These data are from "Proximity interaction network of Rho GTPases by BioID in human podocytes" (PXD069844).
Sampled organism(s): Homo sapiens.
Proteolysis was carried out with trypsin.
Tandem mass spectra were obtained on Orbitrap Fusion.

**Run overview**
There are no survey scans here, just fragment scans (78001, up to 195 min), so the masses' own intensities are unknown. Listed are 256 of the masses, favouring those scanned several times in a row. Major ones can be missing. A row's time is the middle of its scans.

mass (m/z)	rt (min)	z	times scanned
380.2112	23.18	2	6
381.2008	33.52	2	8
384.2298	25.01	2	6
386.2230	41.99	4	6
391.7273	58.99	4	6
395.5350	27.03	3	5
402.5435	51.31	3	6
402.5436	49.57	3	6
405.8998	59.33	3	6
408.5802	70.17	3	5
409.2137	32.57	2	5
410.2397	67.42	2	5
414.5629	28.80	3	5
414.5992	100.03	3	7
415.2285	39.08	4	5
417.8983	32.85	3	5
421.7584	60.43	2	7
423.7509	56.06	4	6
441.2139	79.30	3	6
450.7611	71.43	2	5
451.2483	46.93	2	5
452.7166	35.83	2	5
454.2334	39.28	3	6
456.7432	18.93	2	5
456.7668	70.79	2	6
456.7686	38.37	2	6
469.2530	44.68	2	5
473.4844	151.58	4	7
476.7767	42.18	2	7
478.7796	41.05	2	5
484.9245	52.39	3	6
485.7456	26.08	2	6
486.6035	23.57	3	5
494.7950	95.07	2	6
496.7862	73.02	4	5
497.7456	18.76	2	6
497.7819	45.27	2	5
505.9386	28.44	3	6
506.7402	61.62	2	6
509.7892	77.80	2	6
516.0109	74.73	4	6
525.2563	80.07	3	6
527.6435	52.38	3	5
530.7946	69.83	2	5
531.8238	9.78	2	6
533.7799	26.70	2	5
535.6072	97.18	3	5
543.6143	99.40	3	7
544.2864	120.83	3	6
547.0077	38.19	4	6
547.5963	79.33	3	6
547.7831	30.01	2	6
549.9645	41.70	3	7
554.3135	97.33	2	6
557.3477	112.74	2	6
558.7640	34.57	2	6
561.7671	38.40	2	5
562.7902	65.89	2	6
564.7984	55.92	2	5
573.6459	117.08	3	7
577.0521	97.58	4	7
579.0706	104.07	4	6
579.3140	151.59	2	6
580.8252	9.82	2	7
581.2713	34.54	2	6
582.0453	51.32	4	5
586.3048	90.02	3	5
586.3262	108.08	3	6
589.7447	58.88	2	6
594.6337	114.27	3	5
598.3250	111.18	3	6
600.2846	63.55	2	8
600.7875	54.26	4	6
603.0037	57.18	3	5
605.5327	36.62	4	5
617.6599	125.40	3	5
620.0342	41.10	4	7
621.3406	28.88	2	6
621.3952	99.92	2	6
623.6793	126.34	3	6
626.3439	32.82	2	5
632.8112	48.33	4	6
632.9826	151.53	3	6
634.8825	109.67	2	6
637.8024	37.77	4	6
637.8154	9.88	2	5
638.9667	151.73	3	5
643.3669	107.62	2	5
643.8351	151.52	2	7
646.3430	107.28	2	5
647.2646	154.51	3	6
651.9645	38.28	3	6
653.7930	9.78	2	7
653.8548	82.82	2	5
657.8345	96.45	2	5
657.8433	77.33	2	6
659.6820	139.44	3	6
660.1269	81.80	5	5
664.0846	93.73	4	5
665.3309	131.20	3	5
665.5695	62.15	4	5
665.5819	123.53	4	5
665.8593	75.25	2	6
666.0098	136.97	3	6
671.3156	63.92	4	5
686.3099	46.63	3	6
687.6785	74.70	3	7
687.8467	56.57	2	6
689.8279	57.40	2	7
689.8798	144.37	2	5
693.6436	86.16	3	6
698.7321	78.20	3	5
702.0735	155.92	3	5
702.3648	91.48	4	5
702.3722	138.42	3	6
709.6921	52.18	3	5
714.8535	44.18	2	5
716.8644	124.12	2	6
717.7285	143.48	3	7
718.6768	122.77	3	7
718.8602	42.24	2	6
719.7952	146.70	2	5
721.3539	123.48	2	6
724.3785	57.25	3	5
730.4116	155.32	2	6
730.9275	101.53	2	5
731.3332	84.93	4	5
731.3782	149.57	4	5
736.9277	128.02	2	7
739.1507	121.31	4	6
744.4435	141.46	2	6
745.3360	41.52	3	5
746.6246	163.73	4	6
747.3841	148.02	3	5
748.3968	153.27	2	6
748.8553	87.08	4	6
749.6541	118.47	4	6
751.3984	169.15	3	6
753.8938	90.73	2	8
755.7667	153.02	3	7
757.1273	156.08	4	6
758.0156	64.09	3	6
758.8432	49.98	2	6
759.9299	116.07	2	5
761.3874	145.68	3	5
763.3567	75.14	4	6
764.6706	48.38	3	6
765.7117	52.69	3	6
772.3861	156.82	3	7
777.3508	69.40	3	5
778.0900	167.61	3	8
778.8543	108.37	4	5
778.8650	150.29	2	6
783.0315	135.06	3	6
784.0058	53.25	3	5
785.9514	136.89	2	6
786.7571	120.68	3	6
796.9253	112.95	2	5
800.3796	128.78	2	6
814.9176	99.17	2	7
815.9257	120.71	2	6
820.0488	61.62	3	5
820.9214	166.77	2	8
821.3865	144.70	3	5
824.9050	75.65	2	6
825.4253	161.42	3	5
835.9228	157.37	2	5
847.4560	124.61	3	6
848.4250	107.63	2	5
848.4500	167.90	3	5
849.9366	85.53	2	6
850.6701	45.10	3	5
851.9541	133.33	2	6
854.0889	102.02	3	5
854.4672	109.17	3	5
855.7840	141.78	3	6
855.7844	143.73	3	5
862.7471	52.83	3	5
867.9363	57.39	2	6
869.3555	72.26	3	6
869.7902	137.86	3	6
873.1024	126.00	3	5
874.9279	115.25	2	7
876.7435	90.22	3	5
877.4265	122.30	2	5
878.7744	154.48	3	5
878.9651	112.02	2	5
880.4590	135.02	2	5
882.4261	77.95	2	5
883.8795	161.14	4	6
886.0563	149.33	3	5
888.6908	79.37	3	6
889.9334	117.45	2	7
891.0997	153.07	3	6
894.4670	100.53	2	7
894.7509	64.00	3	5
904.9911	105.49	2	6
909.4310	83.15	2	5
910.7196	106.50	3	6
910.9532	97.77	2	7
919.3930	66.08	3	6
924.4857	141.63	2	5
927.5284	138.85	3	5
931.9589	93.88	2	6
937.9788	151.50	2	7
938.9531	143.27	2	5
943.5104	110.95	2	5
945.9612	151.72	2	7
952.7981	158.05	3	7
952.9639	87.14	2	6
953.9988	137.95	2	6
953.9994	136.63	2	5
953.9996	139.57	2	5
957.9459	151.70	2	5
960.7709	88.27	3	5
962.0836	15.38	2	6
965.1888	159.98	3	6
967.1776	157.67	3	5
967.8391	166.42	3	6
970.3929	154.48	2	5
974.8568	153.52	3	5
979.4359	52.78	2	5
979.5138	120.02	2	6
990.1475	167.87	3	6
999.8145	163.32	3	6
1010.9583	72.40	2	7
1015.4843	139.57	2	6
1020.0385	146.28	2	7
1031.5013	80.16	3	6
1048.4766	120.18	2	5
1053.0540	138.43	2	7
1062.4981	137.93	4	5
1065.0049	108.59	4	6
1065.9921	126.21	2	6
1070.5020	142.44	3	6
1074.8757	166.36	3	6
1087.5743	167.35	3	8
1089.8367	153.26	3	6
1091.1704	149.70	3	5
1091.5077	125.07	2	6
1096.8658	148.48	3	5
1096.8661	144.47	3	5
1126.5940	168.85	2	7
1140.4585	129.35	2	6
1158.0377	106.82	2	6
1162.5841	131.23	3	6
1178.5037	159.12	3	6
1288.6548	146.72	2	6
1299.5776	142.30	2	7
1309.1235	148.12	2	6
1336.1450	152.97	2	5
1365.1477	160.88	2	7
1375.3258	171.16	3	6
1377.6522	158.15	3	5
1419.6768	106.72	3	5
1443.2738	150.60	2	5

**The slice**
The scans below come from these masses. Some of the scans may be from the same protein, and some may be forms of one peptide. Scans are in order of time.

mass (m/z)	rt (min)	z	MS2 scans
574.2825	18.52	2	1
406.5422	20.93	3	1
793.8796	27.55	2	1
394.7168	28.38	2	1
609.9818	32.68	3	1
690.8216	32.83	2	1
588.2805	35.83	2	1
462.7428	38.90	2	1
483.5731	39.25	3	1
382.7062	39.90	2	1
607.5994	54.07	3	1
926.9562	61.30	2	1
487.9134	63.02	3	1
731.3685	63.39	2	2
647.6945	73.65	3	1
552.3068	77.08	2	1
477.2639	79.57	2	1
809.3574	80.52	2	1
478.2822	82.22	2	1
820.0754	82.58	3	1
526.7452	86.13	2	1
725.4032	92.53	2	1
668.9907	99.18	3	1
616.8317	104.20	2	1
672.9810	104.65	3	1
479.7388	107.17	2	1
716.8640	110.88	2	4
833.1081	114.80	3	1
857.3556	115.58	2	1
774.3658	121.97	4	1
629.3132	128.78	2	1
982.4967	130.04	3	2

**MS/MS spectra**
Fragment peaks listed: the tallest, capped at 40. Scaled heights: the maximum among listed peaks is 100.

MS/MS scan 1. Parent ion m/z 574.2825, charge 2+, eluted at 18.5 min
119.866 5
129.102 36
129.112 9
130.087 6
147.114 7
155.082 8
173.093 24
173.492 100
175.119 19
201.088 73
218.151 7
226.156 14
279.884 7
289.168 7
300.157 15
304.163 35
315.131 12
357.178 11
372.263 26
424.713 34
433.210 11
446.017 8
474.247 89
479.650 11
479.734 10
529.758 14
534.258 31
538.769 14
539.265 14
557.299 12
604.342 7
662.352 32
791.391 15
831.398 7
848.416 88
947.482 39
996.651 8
Peak identities: 175.119 (y1+ +R), 304.163 (y2+ +E), 433.210 (y3+ +E), 534.258 (y4+ +T), 662.352 (y5+ +K), 791.391 (y6+ +E), 848.416 (y7+ +G), 424.713 (y7++), 947.482 (y8+ +V), 474.247 (y8++), 538.769 (y9++ +E), 201.088 (b2+ +AE), 300.157 (b3+ +V), 357.178 (b4+ +G), 831.398 (y7-NH3+), 529.758 (y9-H2O++), 173.093 (a2+)
Candidate peptides:
  AEVGEKTEER | confident, 99%

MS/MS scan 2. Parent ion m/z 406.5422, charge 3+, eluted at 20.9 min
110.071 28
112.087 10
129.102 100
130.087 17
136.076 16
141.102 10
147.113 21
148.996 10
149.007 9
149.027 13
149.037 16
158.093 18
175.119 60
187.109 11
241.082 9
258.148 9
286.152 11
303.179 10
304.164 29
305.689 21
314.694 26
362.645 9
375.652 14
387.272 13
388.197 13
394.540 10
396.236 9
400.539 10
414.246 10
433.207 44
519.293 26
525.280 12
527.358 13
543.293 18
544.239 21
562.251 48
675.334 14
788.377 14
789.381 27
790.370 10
Peak identities: 175.119 (y1+ +R), 304.164 (y2+ +E), 433.207 (y3+ +E), 562.251 (y4+ +E), 675.334 (y5+ +L), 286.152 (b2+ +ER), 414.246 (b3+ +K), 543.293 (b4+ +E), 158.093 (y1-NH3+), 544.239 (y4-H2O+), 396.236 (b3-H2O+), 525.280 (b4-H2O+), 400.539 (p-H2O+++), 112.087 (imm(R-NH3))
Candidate peptides:
  ERKELEEER | confident, 99%

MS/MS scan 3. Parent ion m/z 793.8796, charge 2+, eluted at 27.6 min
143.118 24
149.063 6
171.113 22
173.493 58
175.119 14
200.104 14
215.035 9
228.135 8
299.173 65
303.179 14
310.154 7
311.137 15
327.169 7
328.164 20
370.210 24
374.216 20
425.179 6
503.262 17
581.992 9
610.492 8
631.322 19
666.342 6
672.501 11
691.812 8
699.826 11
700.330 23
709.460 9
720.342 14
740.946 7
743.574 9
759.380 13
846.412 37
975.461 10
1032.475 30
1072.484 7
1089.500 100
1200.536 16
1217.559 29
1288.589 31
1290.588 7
Peak identities: 175.119 (y1+ +R), 303.179 (y2+ +Q), 374.216 (y3+ +A), 503.262 (y4+ +E), 631.322 (y5+ +Q), 759.380 (y6+ +Q), 846.412 (y7+ +S), 975.461 (y8+ +E), 1032.475 (y9+ +G), 1089.500 (y10+ +G), 1217.559 (y11+ +Q), 1288.589 (y12+ +A), 171.113 (b2+ +AV), 299.173 (b3+ +Q), 370.210 (b4+ +A), 1200.536 (y11-NH3+), 699.826 (y13-H2O++), 143.118 (a2+), 200.104 (QA internal), 228.135 (VQ internal), 328.164 (QAQ internal)
Candidate peptides:
  AVQAQGGESQQEAQR | confident, 99%

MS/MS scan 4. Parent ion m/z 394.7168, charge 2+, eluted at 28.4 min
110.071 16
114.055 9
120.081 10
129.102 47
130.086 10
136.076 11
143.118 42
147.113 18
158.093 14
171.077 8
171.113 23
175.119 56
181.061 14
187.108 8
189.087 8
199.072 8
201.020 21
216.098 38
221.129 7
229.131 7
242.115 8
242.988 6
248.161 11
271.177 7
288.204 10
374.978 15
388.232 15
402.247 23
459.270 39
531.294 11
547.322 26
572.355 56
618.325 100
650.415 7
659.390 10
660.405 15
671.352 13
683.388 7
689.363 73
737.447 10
Peak identities: 175.119 (y1+ +R), 288.204 (y2+ +L), 402.247 (y3+ +N), 531.294 (y4+ +E), 618.325 (y5+ +S), 689.363 (y6+ +A), 171.113 (b2+ +VA), 158.093 (y1-NH3+), 271.177 (y2-NH3+), 671.352 (y6-H2O+), 143.118 (a2+)
Candidate peptides:
  VASENLR | fairly confident, 95%

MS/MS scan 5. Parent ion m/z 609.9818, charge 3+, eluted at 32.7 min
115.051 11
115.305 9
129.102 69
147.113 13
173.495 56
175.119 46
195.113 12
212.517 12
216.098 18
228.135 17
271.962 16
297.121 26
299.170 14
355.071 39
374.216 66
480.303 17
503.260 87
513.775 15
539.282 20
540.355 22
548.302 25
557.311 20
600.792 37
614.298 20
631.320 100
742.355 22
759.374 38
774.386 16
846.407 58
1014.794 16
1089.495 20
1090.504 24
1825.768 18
Against scan 3, this peptide measures about 241.18 Da heavier. Shared peaks include that scan's y1+, y3+, y4+, y5+, y6+, y7+ and y10+. Shifted by that mass: scan 3's b3+ to 540.355 (b5+ here).
Peak identities: 175.119 (y1+ +R), 374.216 (y3+ +AQ), 503.260 (y4+ +E), 631.320 (y5+ +Q), 759.374 (y6+ +Q), 846.407 (y7+ +S), 1089.495 (y10+ +GGE), 540.355 (b5+), 614.298 (y5-NH3+), 742.355 (y6-NH3+), 115.051 (GG internal), 216.098 (SQ internal), 228.135 (VQ internal), 299.170 (AVQ internal), 1090.504 (y10+ M+1)
Candidate peptides:
  LKAVQAQGGESQQEAQR | confident, 98%

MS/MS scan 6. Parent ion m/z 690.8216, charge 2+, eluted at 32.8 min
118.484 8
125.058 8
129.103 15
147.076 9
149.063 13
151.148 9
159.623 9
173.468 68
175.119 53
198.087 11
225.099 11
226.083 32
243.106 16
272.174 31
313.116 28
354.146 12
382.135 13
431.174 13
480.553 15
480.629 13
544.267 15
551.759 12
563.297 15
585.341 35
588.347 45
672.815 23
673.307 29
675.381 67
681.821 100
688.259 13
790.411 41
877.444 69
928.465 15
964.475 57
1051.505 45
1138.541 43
Peak identities: 175.119 (y1+ +R), 588.347 (y6+), 675.381 (y7+ +S), 790.411 (y8+ +D), 877.444 (y9+ +S), 964.475 (y10+ +S), 1051.505 (y11+ +S), 1138.541 (y12+ +S), 243.106 (b2+ +QN), 225.099 (b2-H2O+), 226.083 (b2-NH3+), 313.116 (b3-NH3+), 688.259 (b7-H2O+), 681.821 (p-H2O++)
Candidate peptides:
  QNSSSSDSGGSIVR | confident, 99%

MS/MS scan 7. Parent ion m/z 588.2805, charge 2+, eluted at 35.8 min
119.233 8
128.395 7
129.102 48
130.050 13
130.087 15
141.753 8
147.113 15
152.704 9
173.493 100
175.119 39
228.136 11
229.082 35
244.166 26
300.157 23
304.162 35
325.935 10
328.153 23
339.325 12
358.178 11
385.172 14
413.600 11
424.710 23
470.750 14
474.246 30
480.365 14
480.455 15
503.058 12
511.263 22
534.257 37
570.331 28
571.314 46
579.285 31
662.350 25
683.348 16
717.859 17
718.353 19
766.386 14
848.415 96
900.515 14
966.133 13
Against scan 1, this peptide measures about 28.00 Da heavier. The peaks in common include scan 1's y1+, y2+, y4+, y5+, y7+, y7++ and y8++. Moved by the same mass: that scan's b2+ to 229.082, b3+ to 328.153, b4+ to 385.172.
Peak identities: 175.119 (y1+ +R), 304.162 (y2+ +E), 534.257 (y4+ +TE), 662.350 (y5+ +K), 848.415 (y7+ +GE), 424.710 (y7++), 474.246 (y8++ +V), 229.082 (b2+ +[Formyl]-AE), 328.153 (b3+ +V), 385.172 (b4+ +G), 300.157 (a3+), 579.285 (p-H2O++)
Candidate peptides:
  [Formyl]-AEVGEKTEER | fairly confident, 90%

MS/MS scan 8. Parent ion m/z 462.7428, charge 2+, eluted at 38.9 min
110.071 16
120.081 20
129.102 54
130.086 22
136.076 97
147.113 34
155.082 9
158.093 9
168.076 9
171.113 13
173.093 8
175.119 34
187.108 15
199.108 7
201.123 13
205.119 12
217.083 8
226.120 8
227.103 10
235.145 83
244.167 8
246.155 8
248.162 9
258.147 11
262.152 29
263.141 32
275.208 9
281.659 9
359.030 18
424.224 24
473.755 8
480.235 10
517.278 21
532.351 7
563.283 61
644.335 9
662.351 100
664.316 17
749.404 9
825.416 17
Peak identities: 175.119 (y1+ +R), 262.152 (y2+ +S), 563.283 (y5+ +TAE), 662.351 (y6+ +V), 825.416 (y7+ +Y), 263.141 (b2+ +VY), 158.093 (y1-NH3+), 644.335 (y6-H2O+), 235.145 (a2+), 155.082 (TA-H2O internal), 173.093 (TA internal), 201.123 (VT internal), 217.083 (ES internal), 136.076 (imm(Y))
Candidate peptides:
  VYVTAESR | confident, 99%

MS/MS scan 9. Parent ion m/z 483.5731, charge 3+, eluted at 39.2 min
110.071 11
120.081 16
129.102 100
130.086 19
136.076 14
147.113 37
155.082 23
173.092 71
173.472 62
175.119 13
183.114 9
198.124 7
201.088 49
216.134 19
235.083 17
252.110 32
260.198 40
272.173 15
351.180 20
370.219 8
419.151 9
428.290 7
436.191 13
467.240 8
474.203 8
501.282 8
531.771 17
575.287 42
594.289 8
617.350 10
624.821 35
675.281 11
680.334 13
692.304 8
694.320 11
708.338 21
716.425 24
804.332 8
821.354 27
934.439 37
Peak identities: 147.113 (y1+ +K), 436.191 (y3+ +C[Carboxymethyl]Q), 692.304 (y5+ +QQ), 821.354 (y6+ +E), 934.439 (y7+ +L), 531.771 (y8++ +K), 575.287 (y9++ +S), 624.821 (y10++ +V), 201.088 (b2+ +AE), 129.102 (y1-H2O+), 130.086 (y1-NH3+), 675.281 (y5-NH3+), 804.332 (y6-NH3+), 680.334 (y11-H2O++), 173.092 (a2+), 198.124 (SK-H2O internal), 216.134 (SK internal), 428.290 (VSKL internal)
Candidate peptides:
  AEVSKLEQQC[Carboxymethyl]QK | confident, 99%

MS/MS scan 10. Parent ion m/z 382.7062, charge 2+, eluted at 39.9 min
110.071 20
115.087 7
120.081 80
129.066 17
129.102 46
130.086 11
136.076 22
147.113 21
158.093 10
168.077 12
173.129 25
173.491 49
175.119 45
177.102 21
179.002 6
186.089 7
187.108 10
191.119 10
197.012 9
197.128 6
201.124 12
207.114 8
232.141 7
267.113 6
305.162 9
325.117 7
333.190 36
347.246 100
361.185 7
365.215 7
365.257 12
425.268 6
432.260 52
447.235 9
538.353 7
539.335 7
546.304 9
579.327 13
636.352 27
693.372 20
Peak identities: 175.119 (y1+ +R), 232.141 (y2+ +G), 333.190 (y3+ +T), 432.260 (y4+ +V), 579.327 (y5+ +F), 636.352 (y6+ +G), 693.372 (y7+ +G), 129.066 (b2+ +AG), 186.089 (b3+ +G), 168.077 (b3-H2O+), 158.093 (a3+), 173.129 (VT-CO internal), 201.124 (VT internal), 120.081 (imm(F))
Candidate peptides:
  AGGFVTGR | confident, 99%

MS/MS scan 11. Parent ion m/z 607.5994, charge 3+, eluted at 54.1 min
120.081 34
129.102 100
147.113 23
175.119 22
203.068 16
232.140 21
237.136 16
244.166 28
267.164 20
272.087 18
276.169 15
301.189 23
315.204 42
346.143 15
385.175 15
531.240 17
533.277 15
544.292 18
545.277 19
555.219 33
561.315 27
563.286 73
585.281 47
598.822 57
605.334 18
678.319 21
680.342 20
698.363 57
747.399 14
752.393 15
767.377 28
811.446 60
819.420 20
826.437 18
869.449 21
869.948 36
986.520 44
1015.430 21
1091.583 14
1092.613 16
Peak identities: 147.113 (y1+ +K), 244.166 (y2+ +P), 533.277 (y4+ +C[Carboxymethyl]K), 680.342 (y5+ +F), 767.377 (y6+ +S), 1015.430 (y8+ +SC[Carboxymethyl]), 531.240 (b5+), 678.319 (b6+ +F), 129.102 (y1-H2O+), 120.081 (imm(F))
Candidate peptides:
  KEEGSFQSC[Carboxymethyl]SFC[Carboxymethyl]KPK | confident, 99%

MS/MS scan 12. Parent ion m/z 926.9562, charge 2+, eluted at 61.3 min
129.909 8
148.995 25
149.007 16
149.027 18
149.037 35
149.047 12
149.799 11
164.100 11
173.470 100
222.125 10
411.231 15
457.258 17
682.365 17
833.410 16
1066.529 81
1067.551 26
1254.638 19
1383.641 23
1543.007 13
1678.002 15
Peak identities: 457.258 (y5+), 682.365 (y7+ +PQ), 1066.529 (y11+), 1383.641 (y14+ +EST)
Candidate peptides:
  TSPAIESTPEGTPQPAGGR | tentative, 60%
  something else | tentative, 40%

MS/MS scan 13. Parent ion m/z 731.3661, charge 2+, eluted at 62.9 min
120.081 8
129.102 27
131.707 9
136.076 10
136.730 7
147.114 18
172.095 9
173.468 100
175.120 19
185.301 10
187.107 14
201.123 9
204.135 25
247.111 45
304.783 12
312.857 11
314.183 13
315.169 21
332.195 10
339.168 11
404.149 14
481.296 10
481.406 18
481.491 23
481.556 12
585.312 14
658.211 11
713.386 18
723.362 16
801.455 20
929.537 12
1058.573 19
Peak identities: 147.114 (y1+ +K), 204.135 (y2+ +G), 332.195 (y3+ +Q), 801.455 (y7+), 929.537 (y8+ +K), 1058.573 (y9+ +E), 404.149 (b3+ +C[Carboxymethyl]LE), 129.102 (y1-H2O+), 187.107 (y2-NH3+), 314.183 (y3-H2O+), 315.169 (y3-NH3+), 585.312 (y10-H2O++), 247.111 (a2+)
Candidate peptides:
  C[Carboxymethyl]LEEKNEILQGK | confident, 99%

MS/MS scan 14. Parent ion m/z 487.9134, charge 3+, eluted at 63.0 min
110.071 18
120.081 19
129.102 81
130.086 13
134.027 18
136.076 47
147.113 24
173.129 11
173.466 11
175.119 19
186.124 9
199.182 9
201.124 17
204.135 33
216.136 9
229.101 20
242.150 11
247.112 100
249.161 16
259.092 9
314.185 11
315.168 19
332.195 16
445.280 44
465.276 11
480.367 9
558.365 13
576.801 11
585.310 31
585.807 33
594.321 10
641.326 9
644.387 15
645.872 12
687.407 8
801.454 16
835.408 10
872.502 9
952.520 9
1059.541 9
Same neutral mass as scan 13, at another charge and at about the same time. Recurring here: that scan's y1+, y2+, y3+ and y7+.
Peak identities: 147.113 (y1+ +K), 204.135 (y2+ +G), 332.195 (y3+ +Q), 445.280 (y4+ +L), 558.365 (y5+ +I), 687.407 (y6+ +E), 801.454 (y7+ +N), 465.276 (y8++ +K), 594.321 (y10++ +EE), 129.102 (y1-H2O+), 130.086 (y1-NH3+), 186.124 (y2-H2O+), 314.185 (y3-H2O+), 315.168 (y3-NH3+), 585.310 (y10-H2O++), 585.807 (y10-NH3++), 134.027 (a1+), 247.112 (a2+), 242.150 (LQ internal), 259.092 (EE internal)
Candidate peptides:
  C[Carboxymethyl]LEEKNEILQGK | confident, 99%

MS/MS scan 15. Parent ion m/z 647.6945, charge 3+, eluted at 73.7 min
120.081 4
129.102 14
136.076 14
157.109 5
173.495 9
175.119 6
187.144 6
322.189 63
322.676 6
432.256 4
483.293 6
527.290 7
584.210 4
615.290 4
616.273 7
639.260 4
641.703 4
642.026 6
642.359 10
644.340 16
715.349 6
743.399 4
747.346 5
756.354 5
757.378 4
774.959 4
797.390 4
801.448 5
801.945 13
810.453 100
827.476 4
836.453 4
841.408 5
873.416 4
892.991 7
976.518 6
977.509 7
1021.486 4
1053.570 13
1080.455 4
Peak identities: 175.119 (y1+ +R), 322.189 (y2+ +F), 976.518 (y8+), 892.991 (y16++), 483.293 (b9++), 810.453 (b15++), 157.109 (y1-H2O+), 801.448 (b15-H2O++), 801.945 (b15-NH3++), 641.703 (p-H2O+++), 642.026 (p-NH3+++), 120.081 (imm(F)), 642.359 (p-NH3+++ M+1)
Candidate peptides:
  RPIK[Carboxymethyl]GAAGRPLELSDFR | doubtful, 35%
  something else | leaning, 65%

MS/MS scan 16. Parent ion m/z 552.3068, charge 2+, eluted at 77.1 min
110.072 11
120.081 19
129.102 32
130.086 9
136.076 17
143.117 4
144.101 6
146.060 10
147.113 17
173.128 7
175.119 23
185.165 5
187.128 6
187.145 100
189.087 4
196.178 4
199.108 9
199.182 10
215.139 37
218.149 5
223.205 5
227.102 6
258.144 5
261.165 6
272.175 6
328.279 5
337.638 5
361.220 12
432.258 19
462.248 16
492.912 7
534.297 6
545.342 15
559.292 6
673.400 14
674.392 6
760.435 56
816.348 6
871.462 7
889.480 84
Peak identities: 175.119 (y1+ +R), 361.220 (y3+ +SV), 432.258 (y4+ +A), 545.342 (y5+ +L), 673.400 (y6+ +Q), 760.435 (y7+ +S), 889.480 (y8+ +E), 215.139 (b2+ +TL), 871.462 (y8-H2O+), 187.145 (a2+), 258.144 (ASV internal)
Candidate peptides:
  TLESQLASVR | confident, 99%

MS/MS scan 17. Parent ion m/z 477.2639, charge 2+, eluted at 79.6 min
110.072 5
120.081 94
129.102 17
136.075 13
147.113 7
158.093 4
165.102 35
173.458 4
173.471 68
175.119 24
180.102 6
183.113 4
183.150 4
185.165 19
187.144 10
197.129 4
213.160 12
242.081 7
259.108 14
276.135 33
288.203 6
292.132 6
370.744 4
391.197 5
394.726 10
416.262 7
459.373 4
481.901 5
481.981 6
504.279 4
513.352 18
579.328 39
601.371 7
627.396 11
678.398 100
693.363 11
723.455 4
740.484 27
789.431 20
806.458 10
Peak identities: 175.119 (y1+ +R), 288.203 (y2+ +L), 416.262 (y3+ +Q), 579.328 (y4+ +Y), 678.398 (y5+ +V), 806.458 (y6+ +Q), 276.135 (b2+ +FQ), 158.093 (y1-NH3+), 789.431 (y6-NH3+), 259.108 (b2-NH3+), 292.132 (YQ internal), 391.197 (QVY internal), 120.081 (imm(F)), 136.075 (imm(Y))
Candidate peptides:
  FQVYQLR | confident, 99%

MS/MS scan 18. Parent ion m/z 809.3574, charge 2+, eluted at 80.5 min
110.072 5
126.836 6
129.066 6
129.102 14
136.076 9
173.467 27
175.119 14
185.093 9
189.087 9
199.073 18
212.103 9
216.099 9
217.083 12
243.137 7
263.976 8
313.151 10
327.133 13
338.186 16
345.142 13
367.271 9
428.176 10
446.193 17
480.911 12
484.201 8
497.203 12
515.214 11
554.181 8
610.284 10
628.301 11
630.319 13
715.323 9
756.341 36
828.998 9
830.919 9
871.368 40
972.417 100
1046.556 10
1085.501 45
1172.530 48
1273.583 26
Peak identities: 175.119 (y1+ +R), 338.186 (y2+ +Y), 756.341 (y6+), 871.368 (y7+ +D), 972.417 (y8+ +T), 1085.501 (y9+ +I), 1172.530 (y10+ +S), 1273.583 (y11+ +T), 217.083 (b2+ +DT), 345.142 (b3+ +Q), 446.193 (b4+ +T), 199.073 (b2-H2O+), 327.133 (b3-H2O+), 428.176 (b4-H2O+), 515.214 (b5-H2O+), 628.301 (b6-H2O+), 189.087 (a2+), 136.076 (imm(Y))
Candidate peptides:
  DTQTSITDSC[Carboxymethyl]AVYR | confident, 99%

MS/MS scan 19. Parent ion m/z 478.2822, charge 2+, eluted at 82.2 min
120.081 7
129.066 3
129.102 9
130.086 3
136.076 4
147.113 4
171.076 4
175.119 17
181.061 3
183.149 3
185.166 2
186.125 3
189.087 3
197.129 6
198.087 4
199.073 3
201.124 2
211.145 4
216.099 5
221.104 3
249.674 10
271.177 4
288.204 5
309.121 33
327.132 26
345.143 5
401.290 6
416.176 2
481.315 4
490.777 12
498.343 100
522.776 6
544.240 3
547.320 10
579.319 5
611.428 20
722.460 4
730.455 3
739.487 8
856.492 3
Peak identities: 175.119 (y1+ +R), 288.204 (y2+ +I), 401.290 (y3+ +L), 498.343 (y4+ +P), 249.674 (y4++), 271.177 (y2-NH3+), 481.315 (y4-NH3+), 197.129 (b2-H2O+), 183.149 (PL-CO internal), 198.087 (TGG-H2O internal), 211.145 (PL internal), 216.099 (TGG internal), 345.143 (TGGE internal)
Candidate peptides:
  LTGGEPLIR | tentative, 40%
  VETQPLLR | doubtful, 30%
  something else | doubtful, 30%

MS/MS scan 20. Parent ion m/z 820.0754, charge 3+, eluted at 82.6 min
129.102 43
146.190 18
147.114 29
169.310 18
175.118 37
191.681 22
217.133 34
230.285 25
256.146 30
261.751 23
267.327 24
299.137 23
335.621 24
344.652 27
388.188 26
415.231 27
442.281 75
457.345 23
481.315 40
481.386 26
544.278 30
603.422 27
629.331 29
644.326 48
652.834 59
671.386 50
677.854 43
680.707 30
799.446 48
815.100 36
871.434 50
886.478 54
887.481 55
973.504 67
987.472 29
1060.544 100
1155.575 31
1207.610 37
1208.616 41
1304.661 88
Peak identities: 175.118 (y1+ +R), 442.281 (y4+ +PAV), 671.386 (y6+ +TQ), 799.446 (y7+ +Q), 886.478 (y8+ +S), 973.504 (y9+ +S), 1060.544 (y10+ +S), 1207.610 (y11+ +F), 1304.661 (y12+ +P), 652.834 (y12++), 415.231 (b4+), 544.278 (b5+ +E), 871.434 (b9+), 644.326 (y12-NH3++), 887.481 (y8+ M+1), 1208.616 (y11+ M+1)
Candidate peptides:
  TGKQEAQAGPWPFSSSQTQPAVR | confident, 99%

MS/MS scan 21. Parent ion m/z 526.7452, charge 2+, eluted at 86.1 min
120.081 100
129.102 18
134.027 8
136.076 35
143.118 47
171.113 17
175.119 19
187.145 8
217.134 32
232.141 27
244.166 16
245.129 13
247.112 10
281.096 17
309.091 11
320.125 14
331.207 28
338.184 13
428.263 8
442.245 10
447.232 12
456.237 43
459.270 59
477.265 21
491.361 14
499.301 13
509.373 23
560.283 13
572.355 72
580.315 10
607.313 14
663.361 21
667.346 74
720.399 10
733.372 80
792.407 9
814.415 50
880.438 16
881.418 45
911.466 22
Peak identities: 175.119 (y1+ +R), 232.141 (y2+ +G), 331.207 (y3+ +V), 459.270 (y4+ +Q), 572.355 (y5+ +I), 733.372 (y6+ +C[Carboxymethyl]), 880.438 (y7+ +F), 320.125 (b3+ +GDF), 442.245 (y4-NH3+), 120.081 (imm(F))
Candidate peptides:
  GDFC[Carboxymethyl]IQVGR | confident, 99%

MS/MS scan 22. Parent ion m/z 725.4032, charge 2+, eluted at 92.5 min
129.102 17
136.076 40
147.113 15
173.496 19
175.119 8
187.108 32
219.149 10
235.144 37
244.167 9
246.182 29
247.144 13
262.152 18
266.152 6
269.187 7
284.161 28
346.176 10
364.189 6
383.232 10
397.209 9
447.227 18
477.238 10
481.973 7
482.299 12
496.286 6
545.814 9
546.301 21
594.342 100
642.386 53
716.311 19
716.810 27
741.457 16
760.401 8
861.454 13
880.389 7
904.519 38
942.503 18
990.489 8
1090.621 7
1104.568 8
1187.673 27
Peak identities: 147.113 (y1+ +K), 246.182 (y2+ +V), 642.386 (y6+), 741.457 (y7+ +V), 904.519 (y8+ +Y), 1090.621 (y9+ +K[Carboxymethyl]), 545.814 (y9++), 1187.673 (y10+ +P), 594.342 (y10++), 546.301 (b4+), 129.102 (y1-H2O+), 235.144 (a2+), 284.161 (PK[Carboxymethyl] internal), 383.232 (VPK[Carboxymethyl] internal), 397.209 (PLAD internal), 447.227 (PK[Carboxymethyl]Y internal), 136.076 (imm(Y))
Candidate peptides:
  YVPK[Carboxymethyl]YVPLADVK | leaning, 75%
  something else | doubtful, 25%

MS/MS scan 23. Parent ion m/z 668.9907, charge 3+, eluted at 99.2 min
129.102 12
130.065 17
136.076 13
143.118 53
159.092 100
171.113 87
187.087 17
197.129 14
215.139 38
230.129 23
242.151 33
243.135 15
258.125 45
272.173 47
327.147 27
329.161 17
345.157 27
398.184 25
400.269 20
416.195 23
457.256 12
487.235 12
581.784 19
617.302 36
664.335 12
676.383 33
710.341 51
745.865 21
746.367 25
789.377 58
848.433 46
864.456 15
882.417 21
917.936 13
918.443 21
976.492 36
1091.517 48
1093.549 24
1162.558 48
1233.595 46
Peak identities: 272.173 (y2+ +PR), 400.269 (y3+ +K), 676.383 (y5+ +FE), 848.433 (y7+ +GD), 976.492 (y8+ +Q), 1091.517 (y9+ +D), 1162.558 (y10+ +A), 581.784 (y10++), 1233.595 (y11+ +A), 617.302 (y11++), 710.341 (y12++ +W), 745.865 (y13++ +A), 789.377 (y14++ +S), 882.417 (y15++ +W), 917.936 (y16++ +A), 171.113 (b2+ +VA), 242.151 (b3+ +A), 143.118 (a2+), 230.129 (AW-CO internal), 258.125 (AW internal), 327.147 (AWS-H2O internal), 329.161 (AAW internal), 345.157 (AWS internal), 416.195 (AAWS internal), 159.092 (imm(W)), 746.367 (y13++ M+1), 918.443 (y16++ M+1)
Candidate peptides:
  VAAWSAWAADQGDFEKPR | confident, 99%

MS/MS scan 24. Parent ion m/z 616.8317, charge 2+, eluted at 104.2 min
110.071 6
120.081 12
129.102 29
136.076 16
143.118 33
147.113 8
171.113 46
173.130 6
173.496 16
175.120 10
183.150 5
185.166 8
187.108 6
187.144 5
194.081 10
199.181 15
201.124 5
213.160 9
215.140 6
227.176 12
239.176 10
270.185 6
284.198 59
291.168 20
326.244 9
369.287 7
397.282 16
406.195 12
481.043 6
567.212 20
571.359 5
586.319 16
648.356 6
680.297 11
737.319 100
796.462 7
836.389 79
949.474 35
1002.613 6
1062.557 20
Peak identities: 147.113 (y1+ +K), 291.168 (y3+ +SG), 406.195 (y4+ +D), 567.212 (y5+ +C[Carboxymethyl]), 680.297 (y6+ +L), 737.319 (y7+ +G), 836.389 (y8+ +V), 949.474 (y9+ +L), 1062.557 (y10+ +L), 171.113 (b2+ +AV), 284.198 (b3+ +L), 397.282 (b4+ +L), 129.102 (y1-H2O+), 187.108 (y2-NH3+), 143.118 (a2+), 369.287 (a4+), 185.166 (VL-CO internal), 199.181 (LL-CO internal), 213.160 (VL internal), 227.176 (LL internal), 270.185 (LVG internal), 326.244 (VLL internal)
Candidate peptides:
  AVLLVGLC[Carboxymethyl]DSGK | confident, 99%

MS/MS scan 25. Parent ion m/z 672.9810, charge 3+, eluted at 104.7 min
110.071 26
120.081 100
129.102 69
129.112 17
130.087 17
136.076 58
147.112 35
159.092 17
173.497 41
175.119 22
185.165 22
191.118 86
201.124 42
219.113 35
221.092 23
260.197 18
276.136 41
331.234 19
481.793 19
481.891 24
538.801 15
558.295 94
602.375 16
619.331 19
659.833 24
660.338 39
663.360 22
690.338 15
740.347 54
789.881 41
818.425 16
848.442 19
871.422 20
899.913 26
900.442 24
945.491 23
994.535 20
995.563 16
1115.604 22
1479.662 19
Peak identities: 147.112 (y1+ +K), 260.197 (y2+ +I), 331.234 (y3+ +A), 659.833 (y12++), 1479.662 (y13+ +C[Carboxymethyl]), 740.347 (y13++), 789.881 (y14++ +V), 899.913 (y16++ +GY), 219.113 (b2+ +AF), 276.136 (b3+ +G), 129.102 (y1-H2O+), 130.087 (y1-NH3+), 191.118 (a2+), 221.092 (GY internal), 110.071 (imm(H)), 120.081 (imm(F)), 136.076 (imm(Y)), 660.338 (y12++ M+1)
Candidate peptides:
  AFGYVC[Carboxymethyl]GGEGQHQFFAIK | fairly confident, 90%

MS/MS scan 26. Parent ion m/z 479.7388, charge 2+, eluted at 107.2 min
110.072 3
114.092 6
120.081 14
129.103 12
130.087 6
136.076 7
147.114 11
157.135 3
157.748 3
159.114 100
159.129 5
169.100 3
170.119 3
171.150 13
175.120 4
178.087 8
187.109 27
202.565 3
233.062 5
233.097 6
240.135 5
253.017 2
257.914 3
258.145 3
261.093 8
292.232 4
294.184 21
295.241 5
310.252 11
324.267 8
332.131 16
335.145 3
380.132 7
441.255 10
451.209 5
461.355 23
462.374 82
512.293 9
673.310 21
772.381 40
Peak identities: 147.114 (y1+ +K), 294.184 (y2+ +F), 441.255 (y3+ +F), 512.293 (y4+ +A), 673.310 (y5+ +C[Carboxymethyl]), 772.381 (y6+ +V), 187.109 (b2+ +SV), 129.103 (y1-H2O+), 130.087 (y1-NH3+), 169.100 (b2-H2O+), 159.114 (a2+), 233.062 (C[Carboxymethyl]A internal), 233.097 (VC[Carboxymethyl]-CO internal), 261.093 (VC[Carboxymethyl] internal), 332.131 (VC[Carboxymethyl]A internal), 380.132 (C[Carboxymethyl]AF internal), 120.081 (imm(F))
Candidate peptides:
  SVVC[Carboxymethyl]AFFK | confident, 99%

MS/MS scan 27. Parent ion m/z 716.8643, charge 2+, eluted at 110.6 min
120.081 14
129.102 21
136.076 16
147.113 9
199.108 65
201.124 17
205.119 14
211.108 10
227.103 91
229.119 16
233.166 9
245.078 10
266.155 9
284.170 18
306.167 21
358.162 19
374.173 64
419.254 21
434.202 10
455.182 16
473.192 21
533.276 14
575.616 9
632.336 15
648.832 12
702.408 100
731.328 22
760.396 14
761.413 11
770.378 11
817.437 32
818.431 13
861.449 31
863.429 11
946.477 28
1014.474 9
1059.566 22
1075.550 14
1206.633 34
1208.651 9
Peak identities: no assignments
Candidate peptides: unknown

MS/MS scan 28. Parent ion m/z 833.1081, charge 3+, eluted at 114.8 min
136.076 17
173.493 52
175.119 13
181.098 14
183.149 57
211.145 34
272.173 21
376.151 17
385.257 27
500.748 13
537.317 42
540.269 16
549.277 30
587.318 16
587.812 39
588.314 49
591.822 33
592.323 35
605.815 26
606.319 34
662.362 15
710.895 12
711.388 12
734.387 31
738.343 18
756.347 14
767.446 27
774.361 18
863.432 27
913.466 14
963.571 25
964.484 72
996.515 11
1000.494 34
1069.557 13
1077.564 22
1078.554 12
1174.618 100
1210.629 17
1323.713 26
Peak identities: 175.119 (y1+ +R), 272.173 (y2+ +P), 385.257 (y3+ +I), 587.318 (y5+ +SD), 734.387 (y6+ +F), 863.432 (y7+ +E), 964.484 (y8+ +T), 1077.564 (y9+ +I), 1174.618 (y10+ +P), 587.812 (y10++), 913.466 (b8+), 1000.494 (b9+ +S), 500.748 (b9++), 549.277 (b10++ +P), 1210.629 (b11+ +I), 605.815 (b11++), 1323.713 (b12+ +L), 662.362 (b12++), 710.895 (b13++ +P), 540.269 (b10-H2O++), 183.149 (PI-CO internal), 211.145 (PI internal), 588.314 (y10++ M+1), 606.319 (b11++ M+1)
Candidate peptides:
  VTGNFK[Carboxymethyl]HASPILPITEFSDIPR | leaning, 65%
  something else | doubtful, 35%

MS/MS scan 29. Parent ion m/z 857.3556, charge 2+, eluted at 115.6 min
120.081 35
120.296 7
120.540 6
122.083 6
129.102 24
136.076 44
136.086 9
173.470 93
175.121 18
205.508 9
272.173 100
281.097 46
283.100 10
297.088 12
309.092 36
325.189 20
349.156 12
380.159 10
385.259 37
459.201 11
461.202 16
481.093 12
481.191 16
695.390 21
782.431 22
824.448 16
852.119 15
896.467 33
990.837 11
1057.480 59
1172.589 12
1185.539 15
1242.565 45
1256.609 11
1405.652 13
Peak identities: 175.121 (y1+ +R), 272.173 (y2+ +P), 385.259 (y3+ +I), 695.390 (y5+ +FY), 782.431 (y6+ +S), 896.467 (y7+ +N), 1057.480 (y8+ +C[Carboxymethyl]), 1185.539 (y9+ +Q), 1242.565 (y10+ +G), 309.092 (b2+ +FC[Carboxymethyl]), 281.097 (a2+), 120.081 (imm(F)), 136.076 (imm(Y))
Candidate peptides:
  FC[Carboxymethyl]YGQC[Carboxymethyl]NSFYIPR | confident, 99%

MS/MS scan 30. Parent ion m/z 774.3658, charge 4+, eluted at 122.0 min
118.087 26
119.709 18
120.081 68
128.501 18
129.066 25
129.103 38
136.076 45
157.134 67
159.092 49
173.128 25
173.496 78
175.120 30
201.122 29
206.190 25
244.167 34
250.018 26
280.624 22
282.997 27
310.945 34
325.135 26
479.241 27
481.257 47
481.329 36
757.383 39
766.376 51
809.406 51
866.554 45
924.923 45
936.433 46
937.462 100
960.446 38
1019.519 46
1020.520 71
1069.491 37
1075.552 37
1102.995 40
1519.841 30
Peak identities: no assignments
Candidate peptides: unassigned

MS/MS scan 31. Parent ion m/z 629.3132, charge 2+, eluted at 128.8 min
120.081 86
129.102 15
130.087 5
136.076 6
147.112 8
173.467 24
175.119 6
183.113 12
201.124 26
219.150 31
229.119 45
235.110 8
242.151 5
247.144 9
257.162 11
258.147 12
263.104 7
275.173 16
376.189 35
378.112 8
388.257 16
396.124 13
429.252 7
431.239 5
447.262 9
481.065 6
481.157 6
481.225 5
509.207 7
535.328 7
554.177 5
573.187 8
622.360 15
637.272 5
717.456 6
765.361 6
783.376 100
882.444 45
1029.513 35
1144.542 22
Peak identities: 147.112 (y1+ +K), 275.173 (y2+ +Q), 388.257 (y3+ +L), 535.328 (y4+ +F), 622.360 (y5+ +S), 783.376 (y6+ +C[Carboxymethyl]), 882.444 (y7+ +V), 1029.513 (y8+ +F), 1144.542 (y9+ +D), 229.119 (b2+ +LD), 376.189 (b3+ +F), 129.102 (y1-H2O+), 130.087 (y1-NH3+), 257.162 (y2-H2O+), 258.147 (y2-NH3+), 765.361 (y6-H2O+), 201.124 (a2+), 219.150 (FV-CO internal), 235.110 (SF internal), 242.151 (LQ internal), 247.144 (FV internal), 263.104 (DF internal), 378.112 (C[Carboxymethyl]SF-H2O internal), 396.124 (C[Carboxymethyl]SF internal), 509.207 (C[Carboxymethyl]SFL internal), 120.081 (imm(F))
Candidate peptides:
  LDFVC[Carboxymethyl]SFLQK | confident, 99%

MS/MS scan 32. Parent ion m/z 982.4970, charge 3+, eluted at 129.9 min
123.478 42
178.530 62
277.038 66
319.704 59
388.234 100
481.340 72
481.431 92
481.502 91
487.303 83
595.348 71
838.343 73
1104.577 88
Peak identities: 388.234 (y3+ +VNR), 487.303 (y4+ +V), 1104.577 (y10+), 595.348 (b6+)
Candidate peptides:
  IDGPVISESTPIAETIM[Oxidation]ASSNESLVVNR | tentative, 60%
  something else | tentative, 40%

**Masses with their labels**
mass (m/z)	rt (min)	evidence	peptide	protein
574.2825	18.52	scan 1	AEVGEKTEER	TMPO
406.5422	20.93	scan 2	ERKELEEER	NUMA1
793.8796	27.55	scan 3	AVQAQGGESQQEAQR	NUMA1
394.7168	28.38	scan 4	VASENLR	NUMA1
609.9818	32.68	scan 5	LKAVQAQGGESQQEAQR	NUMA1
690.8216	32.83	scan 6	QNSSSSDSGGSIVR	EPS8
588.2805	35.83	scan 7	[Formyl]-AEVGEKTEER	TMPO
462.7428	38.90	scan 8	VYVTAESR	ABL2
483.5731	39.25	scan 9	AEVSKLEQQC[Carboxymethyl]QK	NUMA1
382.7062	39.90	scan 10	AGGFVTGR	POLR1A
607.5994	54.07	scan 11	KEEGSFQSC[Carboxymethyl]SFC[Carboxymethyl]KPK	GREM1
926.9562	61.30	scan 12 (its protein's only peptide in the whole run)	TSPAIESTPEGTPQPAGGR (uncertain)	IPMK, if the peptide is right (rests on one peptide)
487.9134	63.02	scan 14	C[Carboxymethyl]LEEKNEILQGK	NUMA1
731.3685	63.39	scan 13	C[Carboxymethyl]LEEKNEILQGK	NUMA1
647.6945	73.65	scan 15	RPIK[Carboxymethyl]GAAGRPLELSDFR (only a guess)	TMPO, if the peptide is right
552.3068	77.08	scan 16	TLESQLASVR	CC2D1B
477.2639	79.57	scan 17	FQVYQLR	POLR1A
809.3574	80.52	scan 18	DTQTSITDSC[Carboxymethyl]AVYR	SRPRB
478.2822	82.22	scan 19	LTGGEPLIR (only a guess)	-
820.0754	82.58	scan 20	TGKQEAQAGPWPFSSSQTQPAVR	DAB2
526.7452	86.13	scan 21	GDFC[Carboxymethyl]IQVGR	NME2 (or a close relative)
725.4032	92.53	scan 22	YVPK[Carboxymethyl]YVPLADVK (uncertain)	TMPO, if the peptide is right
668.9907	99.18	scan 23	VAAWSAWAADQGDFEKPR	EPS8
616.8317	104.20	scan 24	AVLLVGLC[Carboxymethyl]DSGK	SRPRB
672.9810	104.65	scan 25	AFGYVC[Carboxymethyl]GGEGQHQFFAIK	DAB2
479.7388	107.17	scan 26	SVVC[Carboxymethyl]AFFK	ZC3H15
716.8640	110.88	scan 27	unknown	-
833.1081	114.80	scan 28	VTGNFK[Carboxymethyl]HASPILPITEFSDIPR (uncertain)	TMPO, if the peptide is right
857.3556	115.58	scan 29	FC[Carboxymethyl]YGQC[Carboxymethyl]NSFYIPR	GREM1 (or a close relative)
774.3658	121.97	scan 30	unknown	-
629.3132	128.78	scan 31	LDFVC[Carboxymethyl]SFLQK	NUMA1
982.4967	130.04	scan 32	IDGPVISESTPIAETIM[Oxidation]ASSNESLVVNR (uncertain)	TMPO, if the peptide is right

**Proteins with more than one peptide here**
- Scans 2, 3, 4, 5, 9, 13, 14 and 31: 7 peptides of Nuclear mitotic apparatus protein 1 (NUMA1, Q14980). These scans cover residues 61-70, 375-386, 753-761, 1127-1138, 1306-1312 and 1572-1588 of its 2115 residues.
- Scans 6 and 23: 2 peptides of Epidermal growth factor receptor kinase substrate 8 (EPS8, Q12929). These scans cover residues 233-250 and 657-670 of its 822 residues.
- Scans 10 and 17: 2 peptides of DNA-directed RNA polymerase I subunit RPA1 (POLR1A, O95602). These scans cover residues 947-954 and 1312-1318 of its 1720 residues.
- Scans 11 and 29: 2 peptides of Gremlin-1 (GREM1, O60565). These scans cover residues 117-129 and 133-147 of its 184 residues. 1 of the peptides could also come from a close relative.
- Scans 18 and 24: 2 peptides of Signal recognition particle receptor subunit beta (SRPRB, Q9Y5M8). These scans cover residues 66-77 and 91-104 of its 271 residues.
- Scans 20 and 25: 2 peptides of Disabled homolog 2 (DAB2, P98082). These scans cover residues 133-150 and 354-376 of its 770 residues.